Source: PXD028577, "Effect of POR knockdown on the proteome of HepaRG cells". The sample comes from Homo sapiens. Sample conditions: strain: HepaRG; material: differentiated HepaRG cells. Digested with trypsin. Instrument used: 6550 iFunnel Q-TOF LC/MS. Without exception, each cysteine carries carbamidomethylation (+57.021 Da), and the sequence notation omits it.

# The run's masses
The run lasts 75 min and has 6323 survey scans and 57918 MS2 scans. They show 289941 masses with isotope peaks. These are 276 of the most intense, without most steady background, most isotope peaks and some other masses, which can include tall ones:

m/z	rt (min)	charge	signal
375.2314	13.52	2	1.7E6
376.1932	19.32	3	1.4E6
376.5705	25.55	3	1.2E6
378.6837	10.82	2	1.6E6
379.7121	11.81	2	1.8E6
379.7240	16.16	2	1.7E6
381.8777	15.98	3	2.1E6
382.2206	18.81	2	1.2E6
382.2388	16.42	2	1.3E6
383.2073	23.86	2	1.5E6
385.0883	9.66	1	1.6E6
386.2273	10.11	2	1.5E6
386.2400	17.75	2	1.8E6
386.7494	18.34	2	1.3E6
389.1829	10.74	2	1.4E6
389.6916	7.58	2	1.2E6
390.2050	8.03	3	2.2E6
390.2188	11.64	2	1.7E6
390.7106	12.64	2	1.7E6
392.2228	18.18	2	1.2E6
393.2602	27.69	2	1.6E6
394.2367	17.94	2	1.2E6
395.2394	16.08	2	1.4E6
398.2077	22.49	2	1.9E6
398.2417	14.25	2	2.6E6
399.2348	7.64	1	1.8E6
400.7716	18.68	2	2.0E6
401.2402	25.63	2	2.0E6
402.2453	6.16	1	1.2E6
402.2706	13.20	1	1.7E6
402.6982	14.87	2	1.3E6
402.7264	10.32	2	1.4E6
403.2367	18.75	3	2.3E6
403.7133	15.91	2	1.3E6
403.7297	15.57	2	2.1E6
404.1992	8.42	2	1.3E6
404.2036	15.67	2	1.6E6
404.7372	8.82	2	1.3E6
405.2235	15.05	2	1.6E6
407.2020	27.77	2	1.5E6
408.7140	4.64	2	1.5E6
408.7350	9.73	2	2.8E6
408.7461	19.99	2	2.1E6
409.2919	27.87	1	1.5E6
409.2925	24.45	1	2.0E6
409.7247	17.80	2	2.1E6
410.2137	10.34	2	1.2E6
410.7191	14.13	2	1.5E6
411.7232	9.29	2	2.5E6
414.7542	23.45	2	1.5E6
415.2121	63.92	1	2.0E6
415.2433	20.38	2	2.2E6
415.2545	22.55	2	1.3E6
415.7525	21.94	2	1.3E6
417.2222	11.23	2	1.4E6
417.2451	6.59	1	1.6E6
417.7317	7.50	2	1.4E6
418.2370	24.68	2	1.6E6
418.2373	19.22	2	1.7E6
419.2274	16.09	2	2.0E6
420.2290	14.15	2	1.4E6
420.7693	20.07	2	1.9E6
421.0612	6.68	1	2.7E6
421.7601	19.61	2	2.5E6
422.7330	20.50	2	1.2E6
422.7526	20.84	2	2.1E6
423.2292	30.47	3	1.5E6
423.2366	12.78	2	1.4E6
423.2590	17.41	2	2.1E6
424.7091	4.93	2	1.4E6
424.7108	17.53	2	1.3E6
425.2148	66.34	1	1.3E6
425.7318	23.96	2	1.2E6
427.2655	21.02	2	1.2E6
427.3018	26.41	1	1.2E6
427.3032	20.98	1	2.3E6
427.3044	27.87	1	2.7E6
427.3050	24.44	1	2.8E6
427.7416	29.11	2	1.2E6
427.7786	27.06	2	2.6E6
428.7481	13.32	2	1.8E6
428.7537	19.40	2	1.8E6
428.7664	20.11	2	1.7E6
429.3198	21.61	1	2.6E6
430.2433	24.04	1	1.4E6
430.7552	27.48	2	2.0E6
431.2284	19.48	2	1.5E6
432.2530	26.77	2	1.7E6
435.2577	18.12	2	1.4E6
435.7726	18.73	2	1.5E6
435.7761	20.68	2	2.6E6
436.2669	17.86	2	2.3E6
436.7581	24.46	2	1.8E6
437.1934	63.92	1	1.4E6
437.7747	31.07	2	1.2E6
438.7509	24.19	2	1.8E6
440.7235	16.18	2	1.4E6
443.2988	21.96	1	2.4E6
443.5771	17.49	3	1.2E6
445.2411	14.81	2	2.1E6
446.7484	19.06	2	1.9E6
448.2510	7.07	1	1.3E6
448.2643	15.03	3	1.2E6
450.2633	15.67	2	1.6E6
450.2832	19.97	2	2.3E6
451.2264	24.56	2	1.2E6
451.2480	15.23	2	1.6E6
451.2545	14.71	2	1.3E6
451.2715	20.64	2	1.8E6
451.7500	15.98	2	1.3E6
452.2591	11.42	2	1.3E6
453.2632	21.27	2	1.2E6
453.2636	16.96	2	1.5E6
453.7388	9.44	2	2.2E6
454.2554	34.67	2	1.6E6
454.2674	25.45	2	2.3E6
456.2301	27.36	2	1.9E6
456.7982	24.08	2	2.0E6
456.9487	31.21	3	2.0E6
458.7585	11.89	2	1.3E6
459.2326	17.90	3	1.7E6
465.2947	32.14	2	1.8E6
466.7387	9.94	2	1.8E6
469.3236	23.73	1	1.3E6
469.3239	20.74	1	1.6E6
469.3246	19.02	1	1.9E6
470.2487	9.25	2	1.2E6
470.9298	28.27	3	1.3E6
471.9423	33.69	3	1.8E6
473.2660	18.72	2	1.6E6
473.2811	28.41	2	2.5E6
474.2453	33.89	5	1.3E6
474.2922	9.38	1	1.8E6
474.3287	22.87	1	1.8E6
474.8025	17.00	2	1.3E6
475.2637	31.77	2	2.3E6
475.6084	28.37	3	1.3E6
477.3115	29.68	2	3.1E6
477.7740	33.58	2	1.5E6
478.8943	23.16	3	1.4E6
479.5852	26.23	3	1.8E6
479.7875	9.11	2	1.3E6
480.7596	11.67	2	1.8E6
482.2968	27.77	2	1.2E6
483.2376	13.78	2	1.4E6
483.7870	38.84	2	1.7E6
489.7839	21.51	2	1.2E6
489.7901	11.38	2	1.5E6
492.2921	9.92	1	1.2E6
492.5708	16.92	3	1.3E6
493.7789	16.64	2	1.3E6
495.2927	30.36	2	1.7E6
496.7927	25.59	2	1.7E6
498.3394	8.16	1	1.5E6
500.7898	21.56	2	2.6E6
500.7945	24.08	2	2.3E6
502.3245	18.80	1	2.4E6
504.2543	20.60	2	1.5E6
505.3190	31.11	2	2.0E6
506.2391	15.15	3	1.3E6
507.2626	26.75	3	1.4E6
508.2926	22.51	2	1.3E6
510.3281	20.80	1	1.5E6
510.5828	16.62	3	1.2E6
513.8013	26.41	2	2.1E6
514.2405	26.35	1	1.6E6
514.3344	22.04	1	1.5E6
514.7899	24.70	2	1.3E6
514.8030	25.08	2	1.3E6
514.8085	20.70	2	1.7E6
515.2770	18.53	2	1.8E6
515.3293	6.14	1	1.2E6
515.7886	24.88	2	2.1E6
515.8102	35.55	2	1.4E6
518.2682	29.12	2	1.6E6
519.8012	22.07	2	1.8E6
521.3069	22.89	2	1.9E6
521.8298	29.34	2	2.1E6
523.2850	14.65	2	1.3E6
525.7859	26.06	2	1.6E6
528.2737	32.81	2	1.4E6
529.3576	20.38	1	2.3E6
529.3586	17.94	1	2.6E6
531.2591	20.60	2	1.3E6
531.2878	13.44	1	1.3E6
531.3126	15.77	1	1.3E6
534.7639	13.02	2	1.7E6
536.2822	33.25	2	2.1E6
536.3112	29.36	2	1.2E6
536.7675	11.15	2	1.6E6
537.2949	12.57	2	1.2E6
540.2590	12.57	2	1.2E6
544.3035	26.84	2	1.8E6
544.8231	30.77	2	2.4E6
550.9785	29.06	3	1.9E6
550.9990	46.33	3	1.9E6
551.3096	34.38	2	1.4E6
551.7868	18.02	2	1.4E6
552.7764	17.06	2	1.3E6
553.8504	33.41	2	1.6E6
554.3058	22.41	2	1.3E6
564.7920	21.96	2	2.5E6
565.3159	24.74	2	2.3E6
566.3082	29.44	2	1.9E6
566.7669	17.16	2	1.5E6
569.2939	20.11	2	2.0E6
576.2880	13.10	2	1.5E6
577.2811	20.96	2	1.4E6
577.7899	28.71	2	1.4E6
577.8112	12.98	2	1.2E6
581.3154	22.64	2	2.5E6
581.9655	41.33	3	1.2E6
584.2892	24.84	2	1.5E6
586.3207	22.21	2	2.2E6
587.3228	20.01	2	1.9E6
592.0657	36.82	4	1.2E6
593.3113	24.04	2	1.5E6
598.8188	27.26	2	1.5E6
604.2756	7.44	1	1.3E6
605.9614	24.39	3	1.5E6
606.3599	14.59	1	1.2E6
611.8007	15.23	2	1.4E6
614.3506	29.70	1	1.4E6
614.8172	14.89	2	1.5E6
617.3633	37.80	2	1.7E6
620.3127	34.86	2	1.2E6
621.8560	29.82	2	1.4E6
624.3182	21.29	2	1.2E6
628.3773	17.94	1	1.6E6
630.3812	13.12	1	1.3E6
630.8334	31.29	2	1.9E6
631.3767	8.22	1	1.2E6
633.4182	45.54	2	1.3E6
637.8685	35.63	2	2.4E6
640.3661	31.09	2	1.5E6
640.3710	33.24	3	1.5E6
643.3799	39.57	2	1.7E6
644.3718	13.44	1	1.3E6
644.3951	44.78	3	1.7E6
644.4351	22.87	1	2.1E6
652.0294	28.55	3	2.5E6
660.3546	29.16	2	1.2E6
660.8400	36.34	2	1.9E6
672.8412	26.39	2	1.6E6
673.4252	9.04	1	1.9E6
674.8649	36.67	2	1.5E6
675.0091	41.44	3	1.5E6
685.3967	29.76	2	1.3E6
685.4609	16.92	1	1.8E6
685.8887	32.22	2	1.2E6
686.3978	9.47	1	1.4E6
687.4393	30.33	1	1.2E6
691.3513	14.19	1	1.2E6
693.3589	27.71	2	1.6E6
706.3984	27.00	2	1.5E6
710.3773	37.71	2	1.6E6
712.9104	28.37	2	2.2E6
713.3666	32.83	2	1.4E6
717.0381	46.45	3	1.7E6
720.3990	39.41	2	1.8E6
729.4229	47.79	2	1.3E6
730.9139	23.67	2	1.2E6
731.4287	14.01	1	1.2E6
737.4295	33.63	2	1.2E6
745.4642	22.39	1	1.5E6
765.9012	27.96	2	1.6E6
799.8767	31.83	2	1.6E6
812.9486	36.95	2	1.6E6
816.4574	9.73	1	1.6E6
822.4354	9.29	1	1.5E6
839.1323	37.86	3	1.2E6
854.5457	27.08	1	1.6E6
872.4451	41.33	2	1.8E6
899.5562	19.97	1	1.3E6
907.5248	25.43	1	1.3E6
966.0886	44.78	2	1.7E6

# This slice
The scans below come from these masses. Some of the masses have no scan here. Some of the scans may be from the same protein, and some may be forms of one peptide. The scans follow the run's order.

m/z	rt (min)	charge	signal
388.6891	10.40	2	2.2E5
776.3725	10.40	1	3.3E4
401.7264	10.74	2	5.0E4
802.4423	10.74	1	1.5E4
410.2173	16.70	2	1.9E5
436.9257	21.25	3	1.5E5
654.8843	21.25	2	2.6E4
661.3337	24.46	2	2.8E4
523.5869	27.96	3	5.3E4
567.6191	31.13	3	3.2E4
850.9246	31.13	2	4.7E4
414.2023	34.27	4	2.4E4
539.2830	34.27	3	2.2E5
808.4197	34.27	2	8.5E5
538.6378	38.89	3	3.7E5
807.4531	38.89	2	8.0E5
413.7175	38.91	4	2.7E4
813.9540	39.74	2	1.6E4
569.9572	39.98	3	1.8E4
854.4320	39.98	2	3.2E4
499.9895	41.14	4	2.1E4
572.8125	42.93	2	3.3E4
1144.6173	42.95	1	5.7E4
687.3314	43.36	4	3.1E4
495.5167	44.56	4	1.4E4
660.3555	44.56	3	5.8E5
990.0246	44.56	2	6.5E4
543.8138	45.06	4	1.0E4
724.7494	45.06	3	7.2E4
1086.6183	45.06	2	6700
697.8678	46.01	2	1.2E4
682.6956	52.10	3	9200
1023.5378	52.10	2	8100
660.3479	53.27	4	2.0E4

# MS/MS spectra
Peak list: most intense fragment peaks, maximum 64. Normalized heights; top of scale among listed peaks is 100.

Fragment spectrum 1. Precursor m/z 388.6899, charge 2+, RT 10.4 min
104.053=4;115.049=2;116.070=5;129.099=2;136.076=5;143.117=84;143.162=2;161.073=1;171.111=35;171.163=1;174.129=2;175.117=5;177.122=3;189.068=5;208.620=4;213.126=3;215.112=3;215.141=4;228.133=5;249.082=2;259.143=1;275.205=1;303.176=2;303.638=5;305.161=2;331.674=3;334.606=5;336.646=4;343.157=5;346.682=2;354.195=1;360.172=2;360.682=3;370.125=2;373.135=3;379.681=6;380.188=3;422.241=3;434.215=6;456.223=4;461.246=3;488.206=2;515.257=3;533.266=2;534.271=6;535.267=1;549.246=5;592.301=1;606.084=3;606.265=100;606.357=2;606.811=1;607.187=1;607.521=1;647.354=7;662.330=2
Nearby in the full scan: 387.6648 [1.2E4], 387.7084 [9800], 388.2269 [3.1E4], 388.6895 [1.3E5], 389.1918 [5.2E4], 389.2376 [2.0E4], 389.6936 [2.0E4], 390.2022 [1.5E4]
Shortlist:
  GIGDCVR [very high, 98%]
From: Tricarboxylate transport protein, mitochondrial (SLC25A1, P53007)
Explained peaks: 143.117 is a2 | 171.111 is b2 | 175.117 is y1 | 228.133 is b3 | 303.638 is y5++ | 343.157 is b4 | 360.172 is y6++ | 379.681 is p-H2O++ | 434.215 is y3 | 549.246 is y4 | 606.265 is y5

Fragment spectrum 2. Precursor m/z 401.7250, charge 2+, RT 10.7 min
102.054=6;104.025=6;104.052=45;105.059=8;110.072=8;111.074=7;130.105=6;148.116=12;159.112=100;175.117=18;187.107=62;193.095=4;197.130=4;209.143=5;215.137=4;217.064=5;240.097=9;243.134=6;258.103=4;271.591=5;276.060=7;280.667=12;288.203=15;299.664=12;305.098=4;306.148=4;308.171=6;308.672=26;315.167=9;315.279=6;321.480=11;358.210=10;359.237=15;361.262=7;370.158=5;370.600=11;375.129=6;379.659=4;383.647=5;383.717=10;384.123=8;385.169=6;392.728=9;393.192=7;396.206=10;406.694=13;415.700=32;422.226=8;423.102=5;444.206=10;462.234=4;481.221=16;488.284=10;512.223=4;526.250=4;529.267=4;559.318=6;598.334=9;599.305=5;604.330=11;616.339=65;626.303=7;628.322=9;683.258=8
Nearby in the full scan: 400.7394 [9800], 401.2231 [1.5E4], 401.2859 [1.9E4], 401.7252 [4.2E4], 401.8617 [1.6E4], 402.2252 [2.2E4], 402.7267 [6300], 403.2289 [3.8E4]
Shortlist:
  SVQEALR [very high, 99%]
From: Ketohexokinase (KHK, P50053)
Explained peaks: 102.054 is imm E | 159.112 is a2 | 175.117 is y1 | 187.107 is b2 | 288.203 is y2 | 299.664 is y5-H2O++ | 308.672 is y5++ | 315.167 is b3 | 358.210 is y6++ | 359.237 is y3 | 444.206 is b4 | 488.284 is y4 | 598.334 is y5-H2O | 599.305 is y5-NH3 | 616.339 is y5 | 628.322 is b6

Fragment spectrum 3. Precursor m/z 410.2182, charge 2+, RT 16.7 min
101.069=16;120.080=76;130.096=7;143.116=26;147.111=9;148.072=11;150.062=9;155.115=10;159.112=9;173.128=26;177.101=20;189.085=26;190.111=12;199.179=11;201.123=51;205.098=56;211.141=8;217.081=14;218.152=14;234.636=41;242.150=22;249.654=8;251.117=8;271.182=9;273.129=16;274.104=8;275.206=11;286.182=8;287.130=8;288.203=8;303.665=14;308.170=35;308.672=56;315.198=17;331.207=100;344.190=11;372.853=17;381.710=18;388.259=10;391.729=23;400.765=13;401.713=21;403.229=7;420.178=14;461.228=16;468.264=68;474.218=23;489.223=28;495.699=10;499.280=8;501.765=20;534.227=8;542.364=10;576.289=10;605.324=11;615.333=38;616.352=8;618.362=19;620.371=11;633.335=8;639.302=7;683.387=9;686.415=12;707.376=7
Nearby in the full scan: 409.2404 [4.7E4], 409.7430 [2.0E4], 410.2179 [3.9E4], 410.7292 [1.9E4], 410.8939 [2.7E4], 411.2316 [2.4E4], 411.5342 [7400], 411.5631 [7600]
Shortlist:
  GFFHGVR [high, 95%]
From: Tricarboxylate transport protein, mitochondrial (SLC25A1, P53007)
Explained peaks: 120.080 is imm F | 177.101 is a2 | 205.098 is b2 | 234.636 is y4++ | 308.170 is y5++ | 331.207 is y3 | 461.228 is a4 | 468.264 is y4 | 489.223 is b4 | 615.333 is y5

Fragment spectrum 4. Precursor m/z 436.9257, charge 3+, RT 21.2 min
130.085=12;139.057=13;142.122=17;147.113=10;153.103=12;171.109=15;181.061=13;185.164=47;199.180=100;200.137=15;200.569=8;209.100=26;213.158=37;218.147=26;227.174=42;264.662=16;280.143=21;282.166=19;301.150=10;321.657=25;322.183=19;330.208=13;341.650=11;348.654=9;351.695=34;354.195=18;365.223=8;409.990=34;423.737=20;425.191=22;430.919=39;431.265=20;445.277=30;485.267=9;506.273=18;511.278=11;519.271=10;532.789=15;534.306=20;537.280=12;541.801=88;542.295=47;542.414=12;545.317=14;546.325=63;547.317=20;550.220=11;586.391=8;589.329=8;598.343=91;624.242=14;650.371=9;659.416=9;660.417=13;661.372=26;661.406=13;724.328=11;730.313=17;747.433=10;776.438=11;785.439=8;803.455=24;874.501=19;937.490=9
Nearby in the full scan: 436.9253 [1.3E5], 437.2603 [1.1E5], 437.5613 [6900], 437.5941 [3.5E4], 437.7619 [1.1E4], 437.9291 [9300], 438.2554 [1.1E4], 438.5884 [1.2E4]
Shortlist:
  LIAHAGSLTNLAK [very high, 99%]
From: Nucleolar protein 56 (NOP56, O00567)
Explained peaks: 130.085 is y1-NH3 | 147.113 is y1 | 199.180 is a2 | 218.147 is y2 | 227.174 is b2 | 264.662 is y5-H2O++ | 282.166 is b6++ | 330.208 is y6++ | 430.919 is p-H2O+++ | 445.277 is y4 | 506.273 is y10++ | 532.789 is y11-H2O++ | 541.801 is y11++ | 545.317 is b6-H2O | 546.325 is y5 | 589.329 is y12-H2O++ | 598.343 is y12++ | 650.371 is b7 | 659.416 is y6 | 785.439 is y8-H2O | 803.455 is y8 | 874.501 is y9

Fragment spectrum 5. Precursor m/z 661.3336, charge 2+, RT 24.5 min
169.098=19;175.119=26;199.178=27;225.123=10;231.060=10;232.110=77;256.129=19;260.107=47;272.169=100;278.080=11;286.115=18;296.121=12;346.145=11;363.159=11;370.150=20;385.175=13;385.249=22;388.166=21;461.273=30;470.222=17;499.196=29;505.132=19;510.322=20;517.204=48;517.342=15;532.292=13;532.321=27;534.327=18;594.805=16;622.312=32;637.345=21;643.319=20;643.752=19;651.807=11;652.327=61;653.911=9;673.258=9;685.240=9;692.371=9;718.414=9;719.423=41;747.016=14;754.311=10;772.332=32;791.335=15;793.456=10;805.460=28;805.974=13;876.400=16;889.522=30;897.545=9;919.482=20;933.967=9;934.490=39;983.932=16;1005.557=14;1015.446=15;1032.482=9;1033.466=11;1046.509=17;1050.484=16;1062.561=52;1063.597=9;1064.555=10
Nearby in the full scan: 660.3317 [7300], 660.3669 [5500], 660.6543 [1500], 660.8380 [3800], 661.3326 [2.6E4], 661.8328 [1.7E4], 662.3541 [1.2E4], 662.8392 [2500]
Shortlist:
  CVQESSVFIPR [very high, 99%]
From: C-X-C motif chemokine 13 (CXCL13, O43927)
Explained peaks: 175.119 is y1 | 232.110 is a2 | 260.107 is b2 | 272.169 is y2 | 370.150 is b3-H2O | 385.249 is y3 | 388.166 is b3 | 499.196 is b4-H2O | 517.204 is b4 | 532.321 is y4 | 652.327 is p-H2O++ | 673.258 is b6-H2O | 718.414 is y6 | 772.332 is b7-H2O | 805.460 is y7 | 934.490 is y8 | 1032.482 is b9-H2O | 1033.466 is b9-NH3 | 1050.484 is b9 | 1062.561 is y9

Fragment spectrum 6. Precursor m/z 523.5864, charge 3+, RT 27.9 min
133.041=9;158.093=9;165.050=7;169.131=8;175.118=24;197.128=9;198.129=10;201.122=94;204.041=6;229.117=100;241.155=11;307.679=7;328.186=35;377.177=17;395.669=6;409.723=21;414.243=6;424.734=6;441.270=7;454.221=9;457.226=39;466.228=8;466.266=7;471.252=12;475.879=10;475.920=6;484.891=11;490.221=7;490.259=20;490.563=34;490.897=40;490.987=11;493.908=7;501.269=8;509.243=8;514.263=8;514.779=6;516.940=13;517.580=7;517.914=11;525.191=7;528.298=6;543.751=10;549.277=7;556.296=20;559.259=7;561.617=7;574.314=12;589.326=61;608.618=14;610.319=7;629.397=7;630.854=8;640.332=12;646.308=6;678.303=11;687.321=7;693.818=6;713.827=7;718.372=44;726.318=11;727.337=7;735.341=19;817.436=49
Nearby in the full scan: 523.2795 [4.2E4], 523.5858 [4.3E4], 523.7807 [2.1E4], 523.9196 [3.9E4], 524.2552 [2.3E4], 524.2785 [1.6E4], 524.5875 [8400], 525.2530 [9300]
Shortlist:
  VPTANVSVVDLTCR and a potassium ion in place of a proton (+37.956 Da), position not fixed by the fragments [very low, 35%]
  something else [moderate, 65%]
From: Glyceraldehyde-3-phosphate dehydrogenase (GAPDH, P04406), if the peptide is right
Explained peaks: 133.041 is imm C(cam) | 158.093 is y1-NH3 | 169.131 is a2 | 175.118 is y1 | 197.128 is b2 | 466.228 is b5-NH3 | 490.563 is y13+++ | 490.897 is y13+++ isotope | 517.580 is p-H2O+++ | 517.914 is p-NH3+++ | 543.751 is y9++ | 549.277 is y4 | 678.303 is y12-NH3++ | 735.341 is y13++

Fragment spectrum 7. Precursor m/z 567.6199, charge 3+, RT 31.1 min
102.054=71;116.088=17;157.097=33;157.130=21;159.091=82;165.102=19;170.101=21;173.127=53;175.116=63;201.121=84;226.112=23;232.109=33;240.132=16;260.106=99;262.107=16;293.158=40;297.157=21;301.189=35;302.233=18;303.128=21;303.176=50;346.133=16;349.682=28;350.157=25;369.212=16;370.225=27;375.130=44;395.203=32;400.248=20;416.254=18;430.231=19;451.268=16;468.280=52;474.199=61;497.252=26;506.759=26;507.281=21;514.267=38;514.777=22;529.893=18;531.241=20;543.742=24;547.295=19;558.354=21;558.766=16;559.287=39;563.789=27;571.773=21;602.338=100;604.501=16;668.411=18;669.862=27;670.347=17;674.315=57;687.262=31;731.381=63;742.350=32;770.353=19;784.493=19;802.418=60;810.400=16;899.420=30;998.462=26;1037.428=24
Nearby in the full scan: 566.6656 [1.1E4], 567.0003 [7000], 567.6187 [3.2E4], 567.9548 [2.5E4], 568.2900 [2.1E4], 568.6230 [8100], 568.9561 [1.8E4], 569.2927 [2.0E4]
Shortlist:
  SIVCVDPQAEWIQR [very high, 99%]
From: C-X-C motif chemokine 13 (CXCL13, O43927)
Explained peaks: 102.054 is imm E | 159.091 is imm W | 173.127 is a2 | 175.116 is y1 | 201.121 is b2 | 293.158 is y4-NH3++ | 303.176 is y2 | 375.130 is CVD internal | 416.254 is y3 | 474.199 is VCVD internal | 514.267 is y8++ | 559.287 is b5 | 571.773 is y9++ | 602.338 is y4 | 674.315 is b6 | 731.381 is y5 | 742.350 is y12-NH3++ | 802.418 is y6 | 899.420 is b8

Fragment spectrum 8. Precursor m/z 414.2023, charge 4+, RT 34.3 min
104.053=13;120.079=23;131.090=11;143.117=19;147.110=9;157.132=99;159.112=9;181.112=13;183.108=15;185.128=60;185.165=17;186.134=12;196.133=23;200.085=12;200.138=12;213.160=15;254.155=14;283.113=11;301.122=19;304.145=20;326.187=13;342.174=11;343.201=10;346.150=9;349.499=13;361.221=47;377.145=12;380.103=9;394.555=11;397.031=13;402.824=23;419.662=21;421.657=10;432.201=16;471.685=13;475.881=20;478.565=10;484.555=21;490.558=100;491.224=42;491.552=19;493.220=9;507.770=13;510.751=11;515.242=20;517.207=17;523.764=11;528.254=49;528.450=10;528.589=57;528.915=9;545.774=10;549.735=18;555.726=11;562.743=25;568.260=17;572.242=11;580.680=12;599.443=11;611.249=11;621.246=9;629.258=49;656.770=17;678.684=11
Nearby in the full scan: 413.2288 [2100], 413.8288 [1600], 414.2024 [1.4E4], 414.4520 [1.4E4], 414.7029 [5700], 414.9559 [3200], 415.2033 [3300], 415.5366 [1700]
Shortlist: unidentified

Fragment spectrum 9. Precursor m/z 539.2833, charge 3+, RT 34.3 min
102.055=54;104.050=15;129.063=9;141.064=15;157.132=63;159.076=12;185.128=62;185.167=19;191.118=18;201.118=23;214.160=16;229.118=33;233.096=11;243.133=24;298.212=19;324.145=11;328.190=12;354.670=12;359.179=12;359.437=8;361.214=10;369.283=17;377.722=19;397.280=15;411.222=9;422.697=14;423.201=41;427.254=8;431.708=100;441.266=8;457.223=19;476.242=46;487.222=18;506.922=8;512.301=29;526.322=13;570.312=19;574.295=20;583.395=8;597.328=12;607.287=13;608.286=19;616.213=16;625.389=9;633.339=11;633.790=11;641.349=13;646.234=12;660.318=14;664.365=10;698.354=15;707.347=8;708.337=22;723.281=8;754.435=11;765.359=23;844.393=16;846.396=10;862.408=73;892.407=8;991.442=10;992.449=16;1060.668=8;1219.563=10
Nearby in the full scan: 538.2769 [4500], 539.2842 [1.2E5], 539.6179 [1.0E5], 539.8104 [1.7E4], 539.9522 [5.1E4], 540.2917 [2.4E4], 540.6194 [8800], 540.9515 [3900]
Shortlist:
  AILVDLEPGTMDSVR [very high, 99%]
From: Tubulin beta chain (TUBB, P07437) (or a close relative)
Explained peaks: 102.055 is imm E | 104.050 is imm M | 141.064 is GT-H2O internal | 157.132 is a2 | 159.076 is GT internal | 185.128 is b2 | 229.118 is DL internal | 233.096 is TM internal | 243.133 is LE internal | 298.212 is b3 | 354.670 is y6++ | 361.214 is y3 | 369.283 is a4 | 397.280 is b4 | 422.697 is y8-H2O++ | 423.201 is y8-NH3++ | 431.708 is y8++ | 476.242 is y4 | 487.222 is y9-H2O++ | 512.301 is b5 | 607.287 is y5 | 625.389 is b6 | 707.347 is y13-H2O++ | 708.337 is y6 | 754.435 is b7 | 765.359 is y7 | 844.393 is y8-H2O | 862.408 is y8 | 991.442 is y9 | 1219.563 is y11

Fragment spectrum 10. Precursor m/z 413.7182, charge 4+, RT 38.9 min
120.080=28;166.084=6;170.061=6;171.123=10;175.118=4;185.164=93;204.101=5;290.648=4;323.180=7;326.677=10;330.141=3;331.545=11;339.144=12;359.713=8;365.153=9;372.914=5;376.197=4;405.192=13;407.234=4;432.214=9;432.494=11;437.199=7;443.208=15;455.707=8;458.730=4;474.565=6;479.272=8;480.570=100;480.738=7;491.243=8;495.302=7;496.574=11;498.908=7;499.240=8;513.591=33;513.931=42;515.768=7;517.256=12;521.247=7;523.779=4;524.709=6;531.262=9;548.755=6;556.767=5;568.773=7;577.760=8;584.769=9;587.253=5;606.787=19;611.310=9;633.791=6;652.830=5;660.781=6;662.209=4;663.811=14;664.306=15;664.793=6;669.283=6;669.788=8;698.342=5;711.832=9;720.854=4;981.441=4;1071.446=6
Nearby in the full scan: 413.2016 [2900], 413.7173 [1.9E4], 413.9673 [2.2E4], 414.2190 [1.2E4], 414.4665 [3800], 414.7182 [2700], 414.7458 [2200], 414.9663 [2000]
Shortlist: no reliable match

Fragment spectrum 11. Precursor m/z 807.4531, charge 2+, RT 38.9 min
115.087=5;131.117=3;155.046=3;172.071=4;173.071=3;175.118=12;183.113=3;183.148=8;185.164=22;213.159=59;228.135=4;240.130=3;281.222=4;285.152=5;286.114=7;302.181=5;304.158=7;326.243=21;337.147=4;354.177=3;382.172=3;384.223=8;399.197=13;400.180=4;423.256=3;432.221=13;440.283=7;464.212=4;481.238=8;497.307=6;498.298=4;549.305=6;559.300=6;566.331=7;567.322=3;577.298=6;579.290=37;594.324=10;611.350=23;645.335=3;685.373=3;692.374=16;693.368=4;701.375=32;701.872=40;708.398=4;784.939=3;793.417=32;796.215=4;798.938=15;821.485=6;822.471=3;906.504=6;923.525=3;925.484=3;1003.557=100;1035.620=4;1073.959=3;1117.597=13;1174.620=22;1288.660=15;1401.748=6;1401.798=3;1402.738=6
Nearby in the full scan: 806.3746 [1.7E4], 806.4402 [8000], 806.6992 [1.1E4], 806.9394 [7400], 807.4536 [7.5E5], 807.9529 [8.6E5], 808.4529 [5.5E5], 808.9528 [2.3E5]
Shortlist:
  LVINGNPITIFQER [very high, 99%]
From: Glyceraldehyde-3-phosphate dehydrogenase (GAPDH, P04406)
Explained peaks: 172.071 is NG internal | 175.118 is y1 | 185.164 is a2 | 213.159 is b2 | 228.135 is IN internal | 285.152 is ING internal | 286.114 is NGN internal | 304.158 is y2 | 326.243 is b3 | 384.223 is VING internal | 399.197 is INGN internal | 423.256 is b4-NH3 | 432.221 is y3 | 440.283 is b4 | 497.307 is b5 | 559.300 is y9++ | 579.290 is y4 | 594.324 is b6-NH3 | 611.350 is b6 | 692.374 is y5 | 701.375 is y12++ | 701.872 is y12++ isotope | 708.398 is b7 | 793.417 is y6 | 798.938 is p-NH3++ | 821.485 is b8 | 906.504 is y7 | 1003.557 is y8 | 1035.620 is b10 | 1117.597 is y9 | 1174.620 is y10 | 1288.660 is y11 | 1401.748 is y12

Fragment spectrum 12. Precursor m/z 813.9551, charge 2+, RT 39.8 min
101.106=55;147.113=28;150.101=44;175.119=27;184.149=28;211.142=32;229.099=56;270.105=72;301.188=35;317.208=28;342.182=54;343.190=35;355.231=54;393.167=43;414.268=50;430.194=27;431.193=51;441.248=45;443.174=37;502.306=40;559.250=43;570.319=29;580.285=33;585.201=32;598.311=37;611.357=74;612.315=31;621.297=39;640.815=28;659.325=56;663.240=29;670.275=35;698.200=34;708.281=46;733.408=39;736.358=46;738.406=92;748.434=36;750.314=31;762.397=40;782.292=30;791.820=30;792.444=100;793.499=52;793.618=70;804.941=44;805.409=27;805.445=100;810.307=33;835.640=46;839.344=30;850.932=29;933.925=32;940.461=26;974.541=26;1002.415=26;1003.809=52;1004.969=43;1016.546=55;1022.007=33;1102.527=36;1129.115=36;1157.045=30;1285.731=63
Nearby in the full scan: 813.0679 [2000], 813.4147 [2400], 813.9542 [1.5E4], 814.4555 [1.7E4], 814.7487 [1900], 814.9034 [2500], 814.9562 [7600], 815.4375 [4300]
Shortlist:
  MPIVGLGTWK(carb)SPLGK [moderate, 70%]
  MPIVGLGTWKSPLGK(carb) [very low, 15%]
  something else [very low, 15%]
Positional isomers that this scan does not fully resolve.
From: Aldo-keto reductase family 1 member B10 (AKR1B10, O60218)
Explained peaks (first sequence): 101.106 is imm K | 147.113 is y1 | 229.099 is b2 | 342.182 is b3 | 414.268 is y4 | 441.248 is b4 | 598.311 is b11-H2O++ | 611.357 is b6 | 748.434 is y14++ | 804.941 is p-H2O++ | 805.445 is p-NH3++ | 1016.546 is y9 | 1285.731 is y12

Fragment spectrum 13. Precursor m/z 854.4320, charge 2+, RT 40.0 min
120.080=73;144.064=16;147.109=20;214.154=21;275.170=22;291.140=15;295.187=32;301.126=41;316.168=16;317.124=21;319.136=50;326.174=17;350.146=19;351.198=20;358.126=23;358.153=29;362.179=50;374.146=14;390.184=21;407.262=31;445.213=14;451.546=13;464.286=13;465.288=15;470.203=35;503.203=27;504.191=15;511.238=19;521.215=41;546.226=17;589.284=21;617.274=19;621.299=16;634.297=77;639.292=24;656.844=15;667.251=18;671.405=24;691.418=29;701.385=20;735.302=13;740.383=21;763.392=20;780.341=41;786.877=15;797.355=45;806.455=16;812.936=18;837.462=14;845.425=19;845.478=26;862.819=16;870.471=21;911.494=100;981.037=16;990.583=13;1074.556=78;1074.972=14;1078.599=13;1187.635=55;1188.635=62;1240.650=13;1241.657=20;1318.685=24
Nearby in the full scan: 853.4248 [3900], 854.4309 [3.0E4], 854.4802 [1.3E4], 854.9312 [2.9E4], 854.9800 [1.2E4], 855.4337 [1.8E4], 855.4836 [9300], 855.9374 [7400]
Shortlist:
  FGNAMLYGYQVGLFK [very high, 99%]
From: Serine beta-lactamase-like protein LACTB, mitochondrial (LACTB, P83111)
Explained peaks: 120.080 is imm F | 291.140 is a3 | 301.126 is b3-H2O | 316.168 is AML internal | 317.124 is NAM internal | 319.136 is b3 | 362.179 is a4 | 374.146 is GNAM internal | 390.184 is b4 | 407.262 is y3 | 464.286 is y4 | 503.203 is b5-H2O | 504.191 is b5-NH3 | 521.215 is b5 | 617.274 is b6-NH3 | 634.297 is b6 | 691.418 is y6 | 780.341 is b7-NH3 | 797.355 is b7 | 837.462 is y7-NH3 | 845.425 is p-H2O++ | 911.494 is y8 | 1074.556 is y9 | 1187.635 is y10 | 1188.635 is y10 isotope | 1318.685 is y11

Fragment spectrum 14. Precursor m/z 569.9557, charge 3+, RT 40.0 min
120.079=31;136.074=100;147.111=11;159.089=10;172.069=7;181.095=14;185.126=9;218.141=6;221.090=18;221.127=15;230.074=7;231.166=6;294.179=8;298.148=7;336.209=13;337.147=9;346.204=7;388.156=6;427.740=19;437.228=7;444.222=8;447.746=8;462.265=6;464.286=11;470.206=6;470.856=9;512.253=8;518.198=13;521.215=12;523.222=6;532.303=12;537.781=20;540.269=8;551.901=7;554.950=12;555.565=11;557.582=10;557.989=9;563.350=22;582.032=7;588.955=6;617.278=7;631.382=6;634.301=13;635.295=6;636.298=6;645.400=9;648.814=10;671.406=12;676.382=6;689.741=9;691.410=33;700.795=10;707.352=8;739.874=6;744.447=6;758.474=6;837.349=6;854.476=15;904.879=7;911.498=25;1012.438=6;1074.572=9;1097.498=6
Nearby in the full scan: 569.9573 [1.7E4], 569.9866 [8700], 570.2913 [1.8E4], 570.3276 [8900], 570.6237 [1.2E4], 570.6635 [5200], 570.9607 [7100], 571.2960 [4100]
The same neutral mass as scan 13, at another charge and at about the same time. The peaks in common include that scan's b5, b6, y4, y6, y8 and y9.
Shortlist:
  FGNAMLYGYQVGLFK [very high, 99%]
From: Serine beta-lactamase-like protein LACTB, mitochondrial (LACTB, P83111)
Explained peaks: 120.079 is imm F | 136.074 is imm Y | 147.111 is y1 | 172.069 is GN internal | 221.090 is YG internal | 294.179 is y2 | 346.204 is y6++ | 427.740 is y7++ | 447.746 is y8-NH3++ | 464.286 is y4 | 521.215 is b5 | 537.781 is y9++ | 563.350 is y5 | 617.278 is b6-NH3 | 634.301 is b6 | 691.410 is y6 | 837.349 is b8-NH3 | 854.476 is y7 | 911.498 is y8 | 1074.572 is y9

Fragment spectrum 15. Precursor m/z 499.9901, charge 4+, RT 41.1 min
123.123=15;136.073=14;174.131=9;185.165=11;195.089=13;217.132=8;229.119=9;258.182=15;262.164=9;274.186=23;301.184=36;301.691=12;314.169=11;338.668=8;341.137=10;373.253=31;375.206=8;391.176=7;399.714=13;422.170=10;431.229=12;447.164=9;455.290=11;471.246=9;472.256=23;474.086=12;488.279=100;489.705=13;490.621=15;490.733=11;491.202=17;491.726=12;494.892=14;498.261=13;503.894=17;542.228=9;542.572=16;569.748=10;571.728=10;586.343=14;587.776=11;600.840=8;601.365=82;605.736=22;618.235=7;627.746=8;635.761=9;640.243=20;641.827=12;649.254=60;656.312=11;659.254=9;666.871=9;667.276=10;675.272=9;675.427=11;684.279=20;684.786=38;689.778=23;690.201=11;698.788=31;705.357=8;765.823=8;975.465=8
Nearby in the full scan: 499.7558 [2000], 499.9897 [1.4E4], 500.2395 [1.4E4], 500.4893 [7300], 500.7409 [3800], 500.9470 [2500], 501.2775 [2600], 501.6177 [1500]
Shortlist:
  GHYTEGAELVDSVLDVVR with a potassium ion in place of a proton (+37.956 Da) (unlocalised) [low, 40%]
  something else [low, 60%]
From: Tubulin beta chain (TUBB, P07437) (or a close relative), if the peptide is right
Explained peaks: 136.073 is imm Y | 195.089 is b2 | 274.186 is y2 | 301.184 is y5++ | 314.169 is AEL internal | 373.253 is y3 | 488.279 is y4 | 601.365 is y5 | 605.736 is b11++ | 640.243 is b12-H2O++ | 649.254 is b12++ | 689.778 is b13-H2O++ | 698.788 is b13++ | 705.357 is y13++

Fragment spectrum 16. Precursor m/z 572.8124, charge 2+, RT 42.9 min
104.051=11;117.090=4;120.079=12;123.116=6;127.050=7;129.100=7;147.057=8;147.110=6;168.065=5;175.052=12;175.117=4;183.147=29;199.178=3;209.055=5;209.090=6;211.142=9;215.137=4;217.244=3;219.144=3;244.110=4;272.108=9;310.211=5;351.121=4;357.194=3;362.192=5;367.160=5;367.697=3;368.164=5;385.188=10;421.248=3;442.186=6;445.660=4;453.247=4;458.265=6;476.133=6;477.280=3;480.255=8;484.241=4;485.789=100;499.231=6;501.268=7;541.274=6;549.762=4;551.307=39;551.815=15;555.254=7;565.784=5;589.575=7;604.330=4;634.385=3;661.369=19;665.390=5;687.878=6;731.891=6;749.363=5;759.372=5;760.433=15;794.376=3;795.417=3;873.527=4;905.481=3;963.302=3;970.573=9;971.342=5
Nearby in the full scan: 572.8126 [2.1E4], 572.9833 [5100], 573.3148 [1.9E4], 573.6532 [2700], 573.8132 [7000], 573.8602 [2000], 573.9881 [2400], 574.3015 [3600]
Shortlist:
  (carb)-MPIVGLGTWK [high, 90%]
From: Aldo-keto reductase family 1 member B10 (AKR1B10, O60218)
Explained peaks: 104.051 is imm M | 147.057 is a1 | 175.052 is b1 | 183.147 is PI-CO internal | 211.142 is PI internal | 244.110 is a2 | 272.108 is b2 | 310.211 is PIV internal | 357.194 is a3 | 385.188 is b3 | 477.280 is y9-NH3++ | 485.789 is y9++ | 541.274 is b5 | 661.369 is y6 | 760.433 is y7 | 873.527 is y8 | 970.573 is y9

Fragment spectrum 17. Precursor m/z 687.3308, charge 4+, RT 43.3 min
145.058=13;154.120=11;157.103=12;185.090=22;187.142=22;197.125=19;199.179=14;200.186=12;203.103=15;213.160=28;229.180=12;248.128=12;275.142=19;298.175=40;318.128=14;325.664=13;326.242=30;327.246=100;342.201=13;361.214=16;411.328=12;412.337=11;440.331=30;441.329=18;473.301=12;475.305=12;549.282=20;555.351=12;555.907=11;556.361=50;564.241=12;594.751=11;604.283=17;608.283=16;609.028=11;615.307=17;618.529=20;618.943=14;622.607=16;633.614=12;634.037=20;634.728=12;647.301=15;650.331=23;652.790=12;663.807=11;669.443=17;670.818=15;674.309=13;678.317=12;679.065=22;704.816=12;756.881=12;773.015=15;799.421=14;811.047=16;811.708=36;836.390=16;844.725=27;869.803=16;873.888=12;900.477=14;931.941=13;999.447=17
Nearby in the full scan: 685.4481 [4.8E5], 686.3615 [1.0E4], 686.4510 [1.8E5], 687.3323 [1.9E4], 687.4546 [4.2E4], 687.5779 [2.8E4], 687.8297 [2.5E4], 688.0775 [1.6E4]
Shortlist: no reliable match

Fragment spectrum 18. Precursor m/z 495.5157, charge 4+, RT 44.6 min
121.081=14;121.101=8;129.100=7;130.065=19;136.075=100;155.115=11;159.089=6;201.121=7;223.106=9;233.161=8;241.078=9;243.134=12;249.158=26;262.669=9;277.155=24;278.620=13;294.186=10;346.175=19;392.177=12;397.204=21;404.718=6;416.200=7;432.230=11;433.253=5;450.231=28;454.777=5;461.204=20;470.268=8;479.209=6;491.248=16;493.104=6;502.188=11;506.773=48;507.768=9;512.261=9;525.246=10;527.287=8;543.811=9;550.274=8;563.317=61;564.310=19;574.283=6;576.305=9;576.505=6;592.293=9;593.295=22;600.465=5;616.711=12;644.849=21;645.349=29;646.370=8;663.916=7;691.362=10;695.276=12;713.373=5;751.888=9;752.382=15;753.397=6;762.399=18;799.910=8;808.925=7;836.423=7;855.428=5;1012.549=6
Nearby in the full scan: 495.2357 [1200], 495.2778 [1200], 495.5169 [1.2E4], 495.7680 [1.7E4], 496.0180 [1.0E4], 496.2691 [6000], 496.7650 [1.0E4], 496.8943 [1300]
Shortlist:
  LSYLDVYLIHWPQGFK [very high, 99%]
From: Aldo-keto reductase family 1 member B10 (AKR1B10, O60218) (or a close relative)
Explained peaks: 136.075 is imm Y | 159.089 is imm W | 201.121 is b2 | 277.155 is y2-NH3 | 294.186 is y2 | 346.175 is b3-H2O | 450.231 is y7++ | 491.248 is YLDV internal | 506.773 is y8++ | 563.317 is y9++ | 574.283 is b5-H2O | 576.305 is y5 | 592.293 is b5 | 644.849 is y10++ | 645.349 is y10++ isotope | 691.362 is b6 | 751.888 is y12++ | 762.399 is y6 | 799.910 is y13-NH3++ | 836.423 is b7-H2O | 1012.549 is y8

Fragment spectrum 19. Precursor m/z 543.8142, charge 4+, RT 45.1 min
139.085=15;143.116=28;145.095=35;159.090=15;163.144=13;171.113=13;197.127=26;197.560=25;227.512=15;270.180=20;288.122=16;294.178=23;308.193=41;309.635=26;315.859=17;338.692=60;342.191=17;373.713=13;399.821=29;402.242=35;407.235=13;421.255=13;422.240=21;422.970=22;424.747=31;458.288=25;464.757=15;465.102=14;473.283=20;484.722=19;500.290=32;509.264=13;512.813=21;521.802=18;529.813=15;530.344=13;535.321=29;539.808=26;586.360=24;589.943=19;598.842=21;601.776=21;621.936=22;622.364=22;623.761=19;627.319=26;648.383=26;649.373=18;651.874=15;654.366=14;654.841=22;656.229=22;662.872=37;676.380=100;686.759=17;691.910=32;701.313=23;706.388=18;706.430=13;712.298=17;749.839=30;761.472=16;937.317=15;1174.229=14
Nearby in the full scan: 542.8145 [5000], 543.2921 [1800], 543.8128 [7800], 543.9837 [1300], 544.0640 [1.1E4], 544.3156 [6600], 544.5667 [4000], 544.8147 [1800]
Shortlist:
  VAHILNISPPLNLNPVWFK [very high, 99%]
From: Hydroxysteroid dehydrogenase-like protein 2 (HSDL2, Q6YN16)
Explained peaks: 143.116 is a2 | 159.090 is imm W | 171.113 is b2 | 294.178 is y2 | 338.692 is y5++ | 421.255 is b4 | 422.240 is PPLN internal | 424.747 is b8++ | 473.283 is b9++ | 521.802 is b10++ | 535.321 is PPLNL internal | 648.383 is b6 | 654.366 is y11-NH3++ | 662.872 is y11++ | 676.380 is y5 | 691.910 is b13++ | 706.388 is y12++ | 761.472 is b7

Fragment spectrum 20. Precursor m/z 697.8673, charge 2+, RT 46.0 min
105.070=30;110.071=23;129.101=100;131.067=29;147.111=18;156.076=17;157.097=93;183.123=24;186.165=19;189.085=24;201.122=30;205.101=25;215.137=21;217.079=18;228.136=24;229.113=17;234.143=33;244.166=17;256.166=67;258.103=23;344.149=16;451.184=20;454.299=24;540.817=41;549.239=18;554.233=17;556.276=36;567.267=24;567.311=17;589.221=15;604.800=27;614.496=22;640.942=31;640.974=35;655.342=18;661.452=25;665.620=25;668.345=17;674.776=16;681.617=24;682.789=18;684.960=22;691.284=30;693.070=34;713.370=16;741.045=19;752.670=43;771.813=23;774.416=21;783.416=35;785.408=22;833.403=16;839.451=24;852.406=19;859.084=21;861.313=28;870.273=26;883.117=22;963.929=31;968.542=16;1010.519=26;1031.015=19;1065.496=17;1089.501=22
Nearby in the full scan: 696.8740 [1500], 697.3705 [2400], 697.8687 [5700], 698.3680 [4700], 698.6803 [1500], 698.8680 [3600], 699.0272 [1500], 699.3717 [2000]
Shortlist:
  (carb)-IVENIQVFDFK [high, 90%]
From: Aldo-keto reductase family 1 member B10 (AKR1B10, O60218) (or a close relative)
Explained peaks: 129.101 is a1 | 147.111 is y1 | 157.097 is b1 | 256.166 is b2 | 556.276 is y4 | 655.342 is y5 | 783.416 is y6 | 839.451 is b7 | 1010.519 is y8

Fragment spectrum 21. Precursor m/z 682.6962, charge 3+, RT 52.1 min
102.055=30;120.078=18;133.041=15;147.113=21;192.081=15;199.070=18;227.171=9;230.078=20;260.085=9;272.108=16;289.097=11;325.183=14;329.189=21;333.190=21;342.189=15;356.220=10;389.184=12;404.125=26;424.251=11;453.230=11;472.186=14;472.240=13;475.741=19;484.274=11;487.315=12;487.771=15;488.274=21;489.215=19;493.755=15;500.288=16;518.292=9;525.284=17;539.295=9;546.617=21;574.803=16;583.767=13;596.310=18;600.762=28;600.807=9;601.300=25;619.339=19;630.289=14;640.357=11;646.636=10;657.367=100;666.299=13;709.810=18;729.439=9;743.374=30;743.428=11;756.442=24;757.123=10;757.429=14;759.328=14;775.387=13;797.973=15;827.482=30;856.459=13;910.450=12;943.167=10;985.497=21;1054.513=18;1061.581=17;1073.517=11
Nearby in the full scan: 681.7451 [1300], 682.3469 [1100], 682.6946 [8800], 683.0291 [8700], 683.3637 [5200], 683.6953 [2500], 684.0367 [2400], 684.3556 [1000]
Shortlist:
  LLCGADLLESFAVPNLWK [very high, 99%]
From: Nicotinamide/nicotinic acid mononucleotide adenylyltransferase 1 (NMNAT1, Q9HAN9)
Explained peaks: 102.055 is imm E | 120.078 is imm F | 147.113 is y1 | 227.171 is b2 | 289.097 is CGA internal | 329.189 is y5++ | 333.190 is y2 | 356.220 is LLE internal | 404.125 is CGAD internal | 424.251 is VPNL internal | 487.771 is y8++ | 630.289 is b6 | 640.357 is y5-NH3 | 657.367 is y5 | 743.374 is b7 | 756.442 is y6 | 827.482 is y7 | 856.459 is b8 | 910.450 is y16++ | 985.497 is b9 | 1054.513 is b10-H2O | 1061.581 is y9

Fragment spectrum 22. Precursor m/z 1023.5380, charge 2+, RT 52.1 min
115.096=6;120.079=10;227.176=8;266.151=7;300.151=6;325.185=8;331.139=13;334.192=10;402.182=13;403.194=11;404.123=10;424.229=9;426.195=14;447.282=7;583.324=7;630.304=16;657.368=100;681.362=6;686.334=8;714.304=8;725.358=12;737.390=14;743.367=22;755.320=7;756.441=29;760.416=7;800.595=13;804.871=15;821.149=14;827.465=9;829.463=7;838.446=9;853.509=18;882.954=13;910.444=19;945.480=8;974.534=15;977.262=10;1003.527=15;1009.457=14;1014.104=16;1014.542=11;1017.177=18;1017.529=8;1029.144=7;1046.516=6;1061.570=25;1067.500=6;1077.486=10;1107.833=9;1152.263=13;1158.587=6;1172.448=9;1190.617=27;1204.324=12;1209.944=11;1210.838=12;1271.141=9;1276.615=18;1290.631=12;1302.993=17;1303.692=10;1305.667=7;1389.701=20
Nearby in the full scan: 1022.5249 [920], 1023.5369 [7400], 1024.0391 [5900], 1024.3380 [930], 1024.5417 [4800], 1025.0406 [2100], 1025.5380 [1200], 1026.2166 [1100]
The same neutral mass as scan 21, at another charge and at about the same time. The peaks in common include that scan's b2, b7, y5, y6, y7, y9 and y16++.
Shortlist:
  LLCGADLLESFAVPNLWK [high, 90%]
From: Nicotinamide/nicotinic acid mononucleotide adenylyltransferase 1 (NMNAT1, Q9HAN9)
Explained peaks: 120.079 is imm F | 227.176 is b2 | 300.151 is ADL internal | 325.185 is PNL internal | 331.139 is LCG internal | 404.123 is CGAD internal | 657.368 is y5 | 725.358 is b7-H2O | 743.367 is b7 | 756.441 is y6 | 827.465 is y7 | 838.446 is b8-H2O | 910.444 is y16++ | 974.534 is y8 | 1014.542 is p-H2O++ | 1061.570 is y9 | 1190.617 is y10 | 1290.631 is b12 | 1303.692 is y11 | 1389.701 is b13

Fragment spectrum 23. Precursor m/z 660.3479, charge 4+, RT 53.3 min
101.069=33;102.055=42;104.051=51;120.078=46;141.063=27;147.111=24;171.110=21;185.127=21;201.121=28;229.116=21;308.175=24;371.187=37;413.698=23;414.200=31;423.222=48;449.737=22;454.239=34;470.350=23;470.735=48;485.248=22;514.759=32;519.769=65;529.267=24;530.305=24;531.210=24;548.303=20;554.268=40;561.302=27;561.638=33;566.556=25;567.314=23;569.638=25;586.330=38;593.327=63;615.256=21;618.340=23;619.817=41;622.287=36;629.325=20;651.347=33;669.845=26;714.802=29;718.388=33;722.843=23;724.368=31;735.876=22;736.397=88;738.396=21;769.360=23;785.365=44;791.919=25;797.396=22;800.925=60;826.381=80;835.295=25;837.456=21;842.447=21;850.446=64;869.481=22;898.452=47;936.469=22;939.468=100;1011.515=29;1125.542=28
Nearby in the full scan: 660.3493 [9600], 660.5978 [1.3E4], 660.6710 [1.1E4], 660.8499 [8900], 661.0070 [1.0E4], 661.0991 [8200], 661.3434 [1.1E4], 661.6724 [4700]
Shortlist:
  (carb)-VIHDNFGIVEGLMTTVHAITATQK [very low, 30%]
  something else [moderate, 70%]
From: Glyceraldehyde-3-phosphate dehydrogenase (GAPDH, P04406), if the peptide is right
Explained peaks: 102.055 is imm E | 104.051 is imm M | 120.078 is imm F | 147.111 is y1 | 413.698 is b7++ | 519.769 is b9++ | 548.303 is y5 | 567.314 is y16+++ | 622.287 is b5 | 651.347 is y12++ | 736.397 is y14++ | 769.360 is b6 | 791.919 is y15-H2O++ | 800.925 is y15++ | 826.381 is b7 | 850.446 is y16++ | 869.481 is y8 | 939.468 is b8

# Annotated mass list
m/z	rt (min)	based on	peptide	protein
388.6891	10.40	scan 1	GIGDCVR	SLC25A1
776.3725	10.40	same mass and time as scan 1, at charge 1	GIGDCVR	SLC25A1
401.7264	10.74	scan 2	SVQEALR	KHK
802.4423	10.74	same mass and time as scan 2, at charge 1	SVQEALR	KHK
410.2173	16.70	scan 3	GFFHGVR	SLC25A1
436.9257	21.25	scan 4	LIAHAGSLTNLAK	NOP56
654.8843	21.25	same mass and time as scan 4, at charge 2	LIAHAGSLTNLAK	NOP56
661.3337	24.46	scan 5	CVQESSVFIPR	CXCL13
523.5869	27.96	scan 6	VPTANVSVVDLTCR, carrying a potassium ion in place of a proton (+37.956 Da) at an undetermined site (only a guess)	GAPDH, if the peptide is right
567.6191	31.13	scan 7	SIVCVDPQAEWIQR	CXCL13
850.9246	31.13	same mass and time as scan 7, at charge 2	SIVCVDPQAEWIQR	CXCL13
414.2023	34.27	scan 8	not assigned	-
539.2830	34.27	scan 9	AILVDLEPGTMDSVR	TUBB (or a close relative)
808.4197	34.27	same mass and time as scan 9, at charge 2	AILVDLEPGTMDSVR	TUBB (or a close relative)
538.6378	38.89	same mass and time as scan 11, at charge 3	LVINGNPITIFQER	GAPDH
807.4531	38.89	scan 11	LVINGNPITIFQER	GAPDH
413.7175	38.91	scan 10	not assigned	-
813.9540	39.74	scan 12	MPIVGLGTWK(carb)SPLGK (site uncertain)	AKR1B10
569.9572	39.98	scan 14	FGNAMLYGYQVGLFK	LACTB
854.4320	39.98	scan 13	FGNAMLYGYQVGLFK	LACTB
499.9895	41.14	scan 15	GHYTEGAELVDSVLDVVR and a potassium ion in place of a proton (+37.956 Da), position not fixed by the fragments (only a guess)	TUBB (or a close relative), if the peptide is right
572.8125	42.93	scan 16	(carb)-MPIVGLGTWK	AKR1B10
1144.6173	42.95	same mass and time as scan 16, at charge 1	(carb)-MPIVGLGTWK	AKR1B10
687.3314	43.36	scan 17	not assigned	-
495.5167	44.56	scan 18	LSYLDVYLIHWPQGFK	AKR1B10 (or a close relative)
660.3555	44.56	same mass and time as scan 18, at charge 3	LSYLDVYLIHWPQGFK	AKR1B10 (or a close relative)
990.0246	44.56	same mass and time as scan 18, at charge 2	LSYLDVYLIHWPQGFK	AKR1B10 (or a close relative)
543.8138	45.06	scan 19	VAHILNISPPLNLNPVWFK	HSDL2
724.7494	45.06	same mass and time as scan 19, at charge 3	VAHILNISPPLNLNPVWFK	HSDL2
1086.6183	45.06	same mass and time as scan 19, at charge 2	VAHILNISPPLNLNPVWFK	HSDL2
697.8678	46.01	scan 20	(carb)-IVENIQVFDFK	AKR1B10 (or a close relative)
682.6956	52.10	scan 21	LLCGADLLESFAVPNLWK	NMNAT1
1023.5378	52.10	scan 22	LLCGADLLESFAVPNLWK	NMNAT1
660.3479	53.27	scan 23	(carb)-VIHDNFGIVEGLMTTVHAITATQK (only a guess)	GAPDH, if the peptide is right

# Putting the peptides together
- Scans 1 and 3: 2 peptides of Tricarboxylate transport protein, mitochondrial (SLC25A1, P53007). These scans cover residues 66-72 and 163-169 of its 311 residues.
- Scans 5 and 7: 2 peptides of C-X-C motif chemokine 13 (CXCL13, O43927). These scans cover residues 35-45 and 73-86 of its 109 residues.
- Scans 12, 16, 18 and 20: 4 peptides of Aldo-keto reductase family 1 member B10 (AKR1B10, O60218). These scans cover residues 13-27, 102-117 and 270-280 of its 316 residues. 2 of the peptides could also come from a close relative.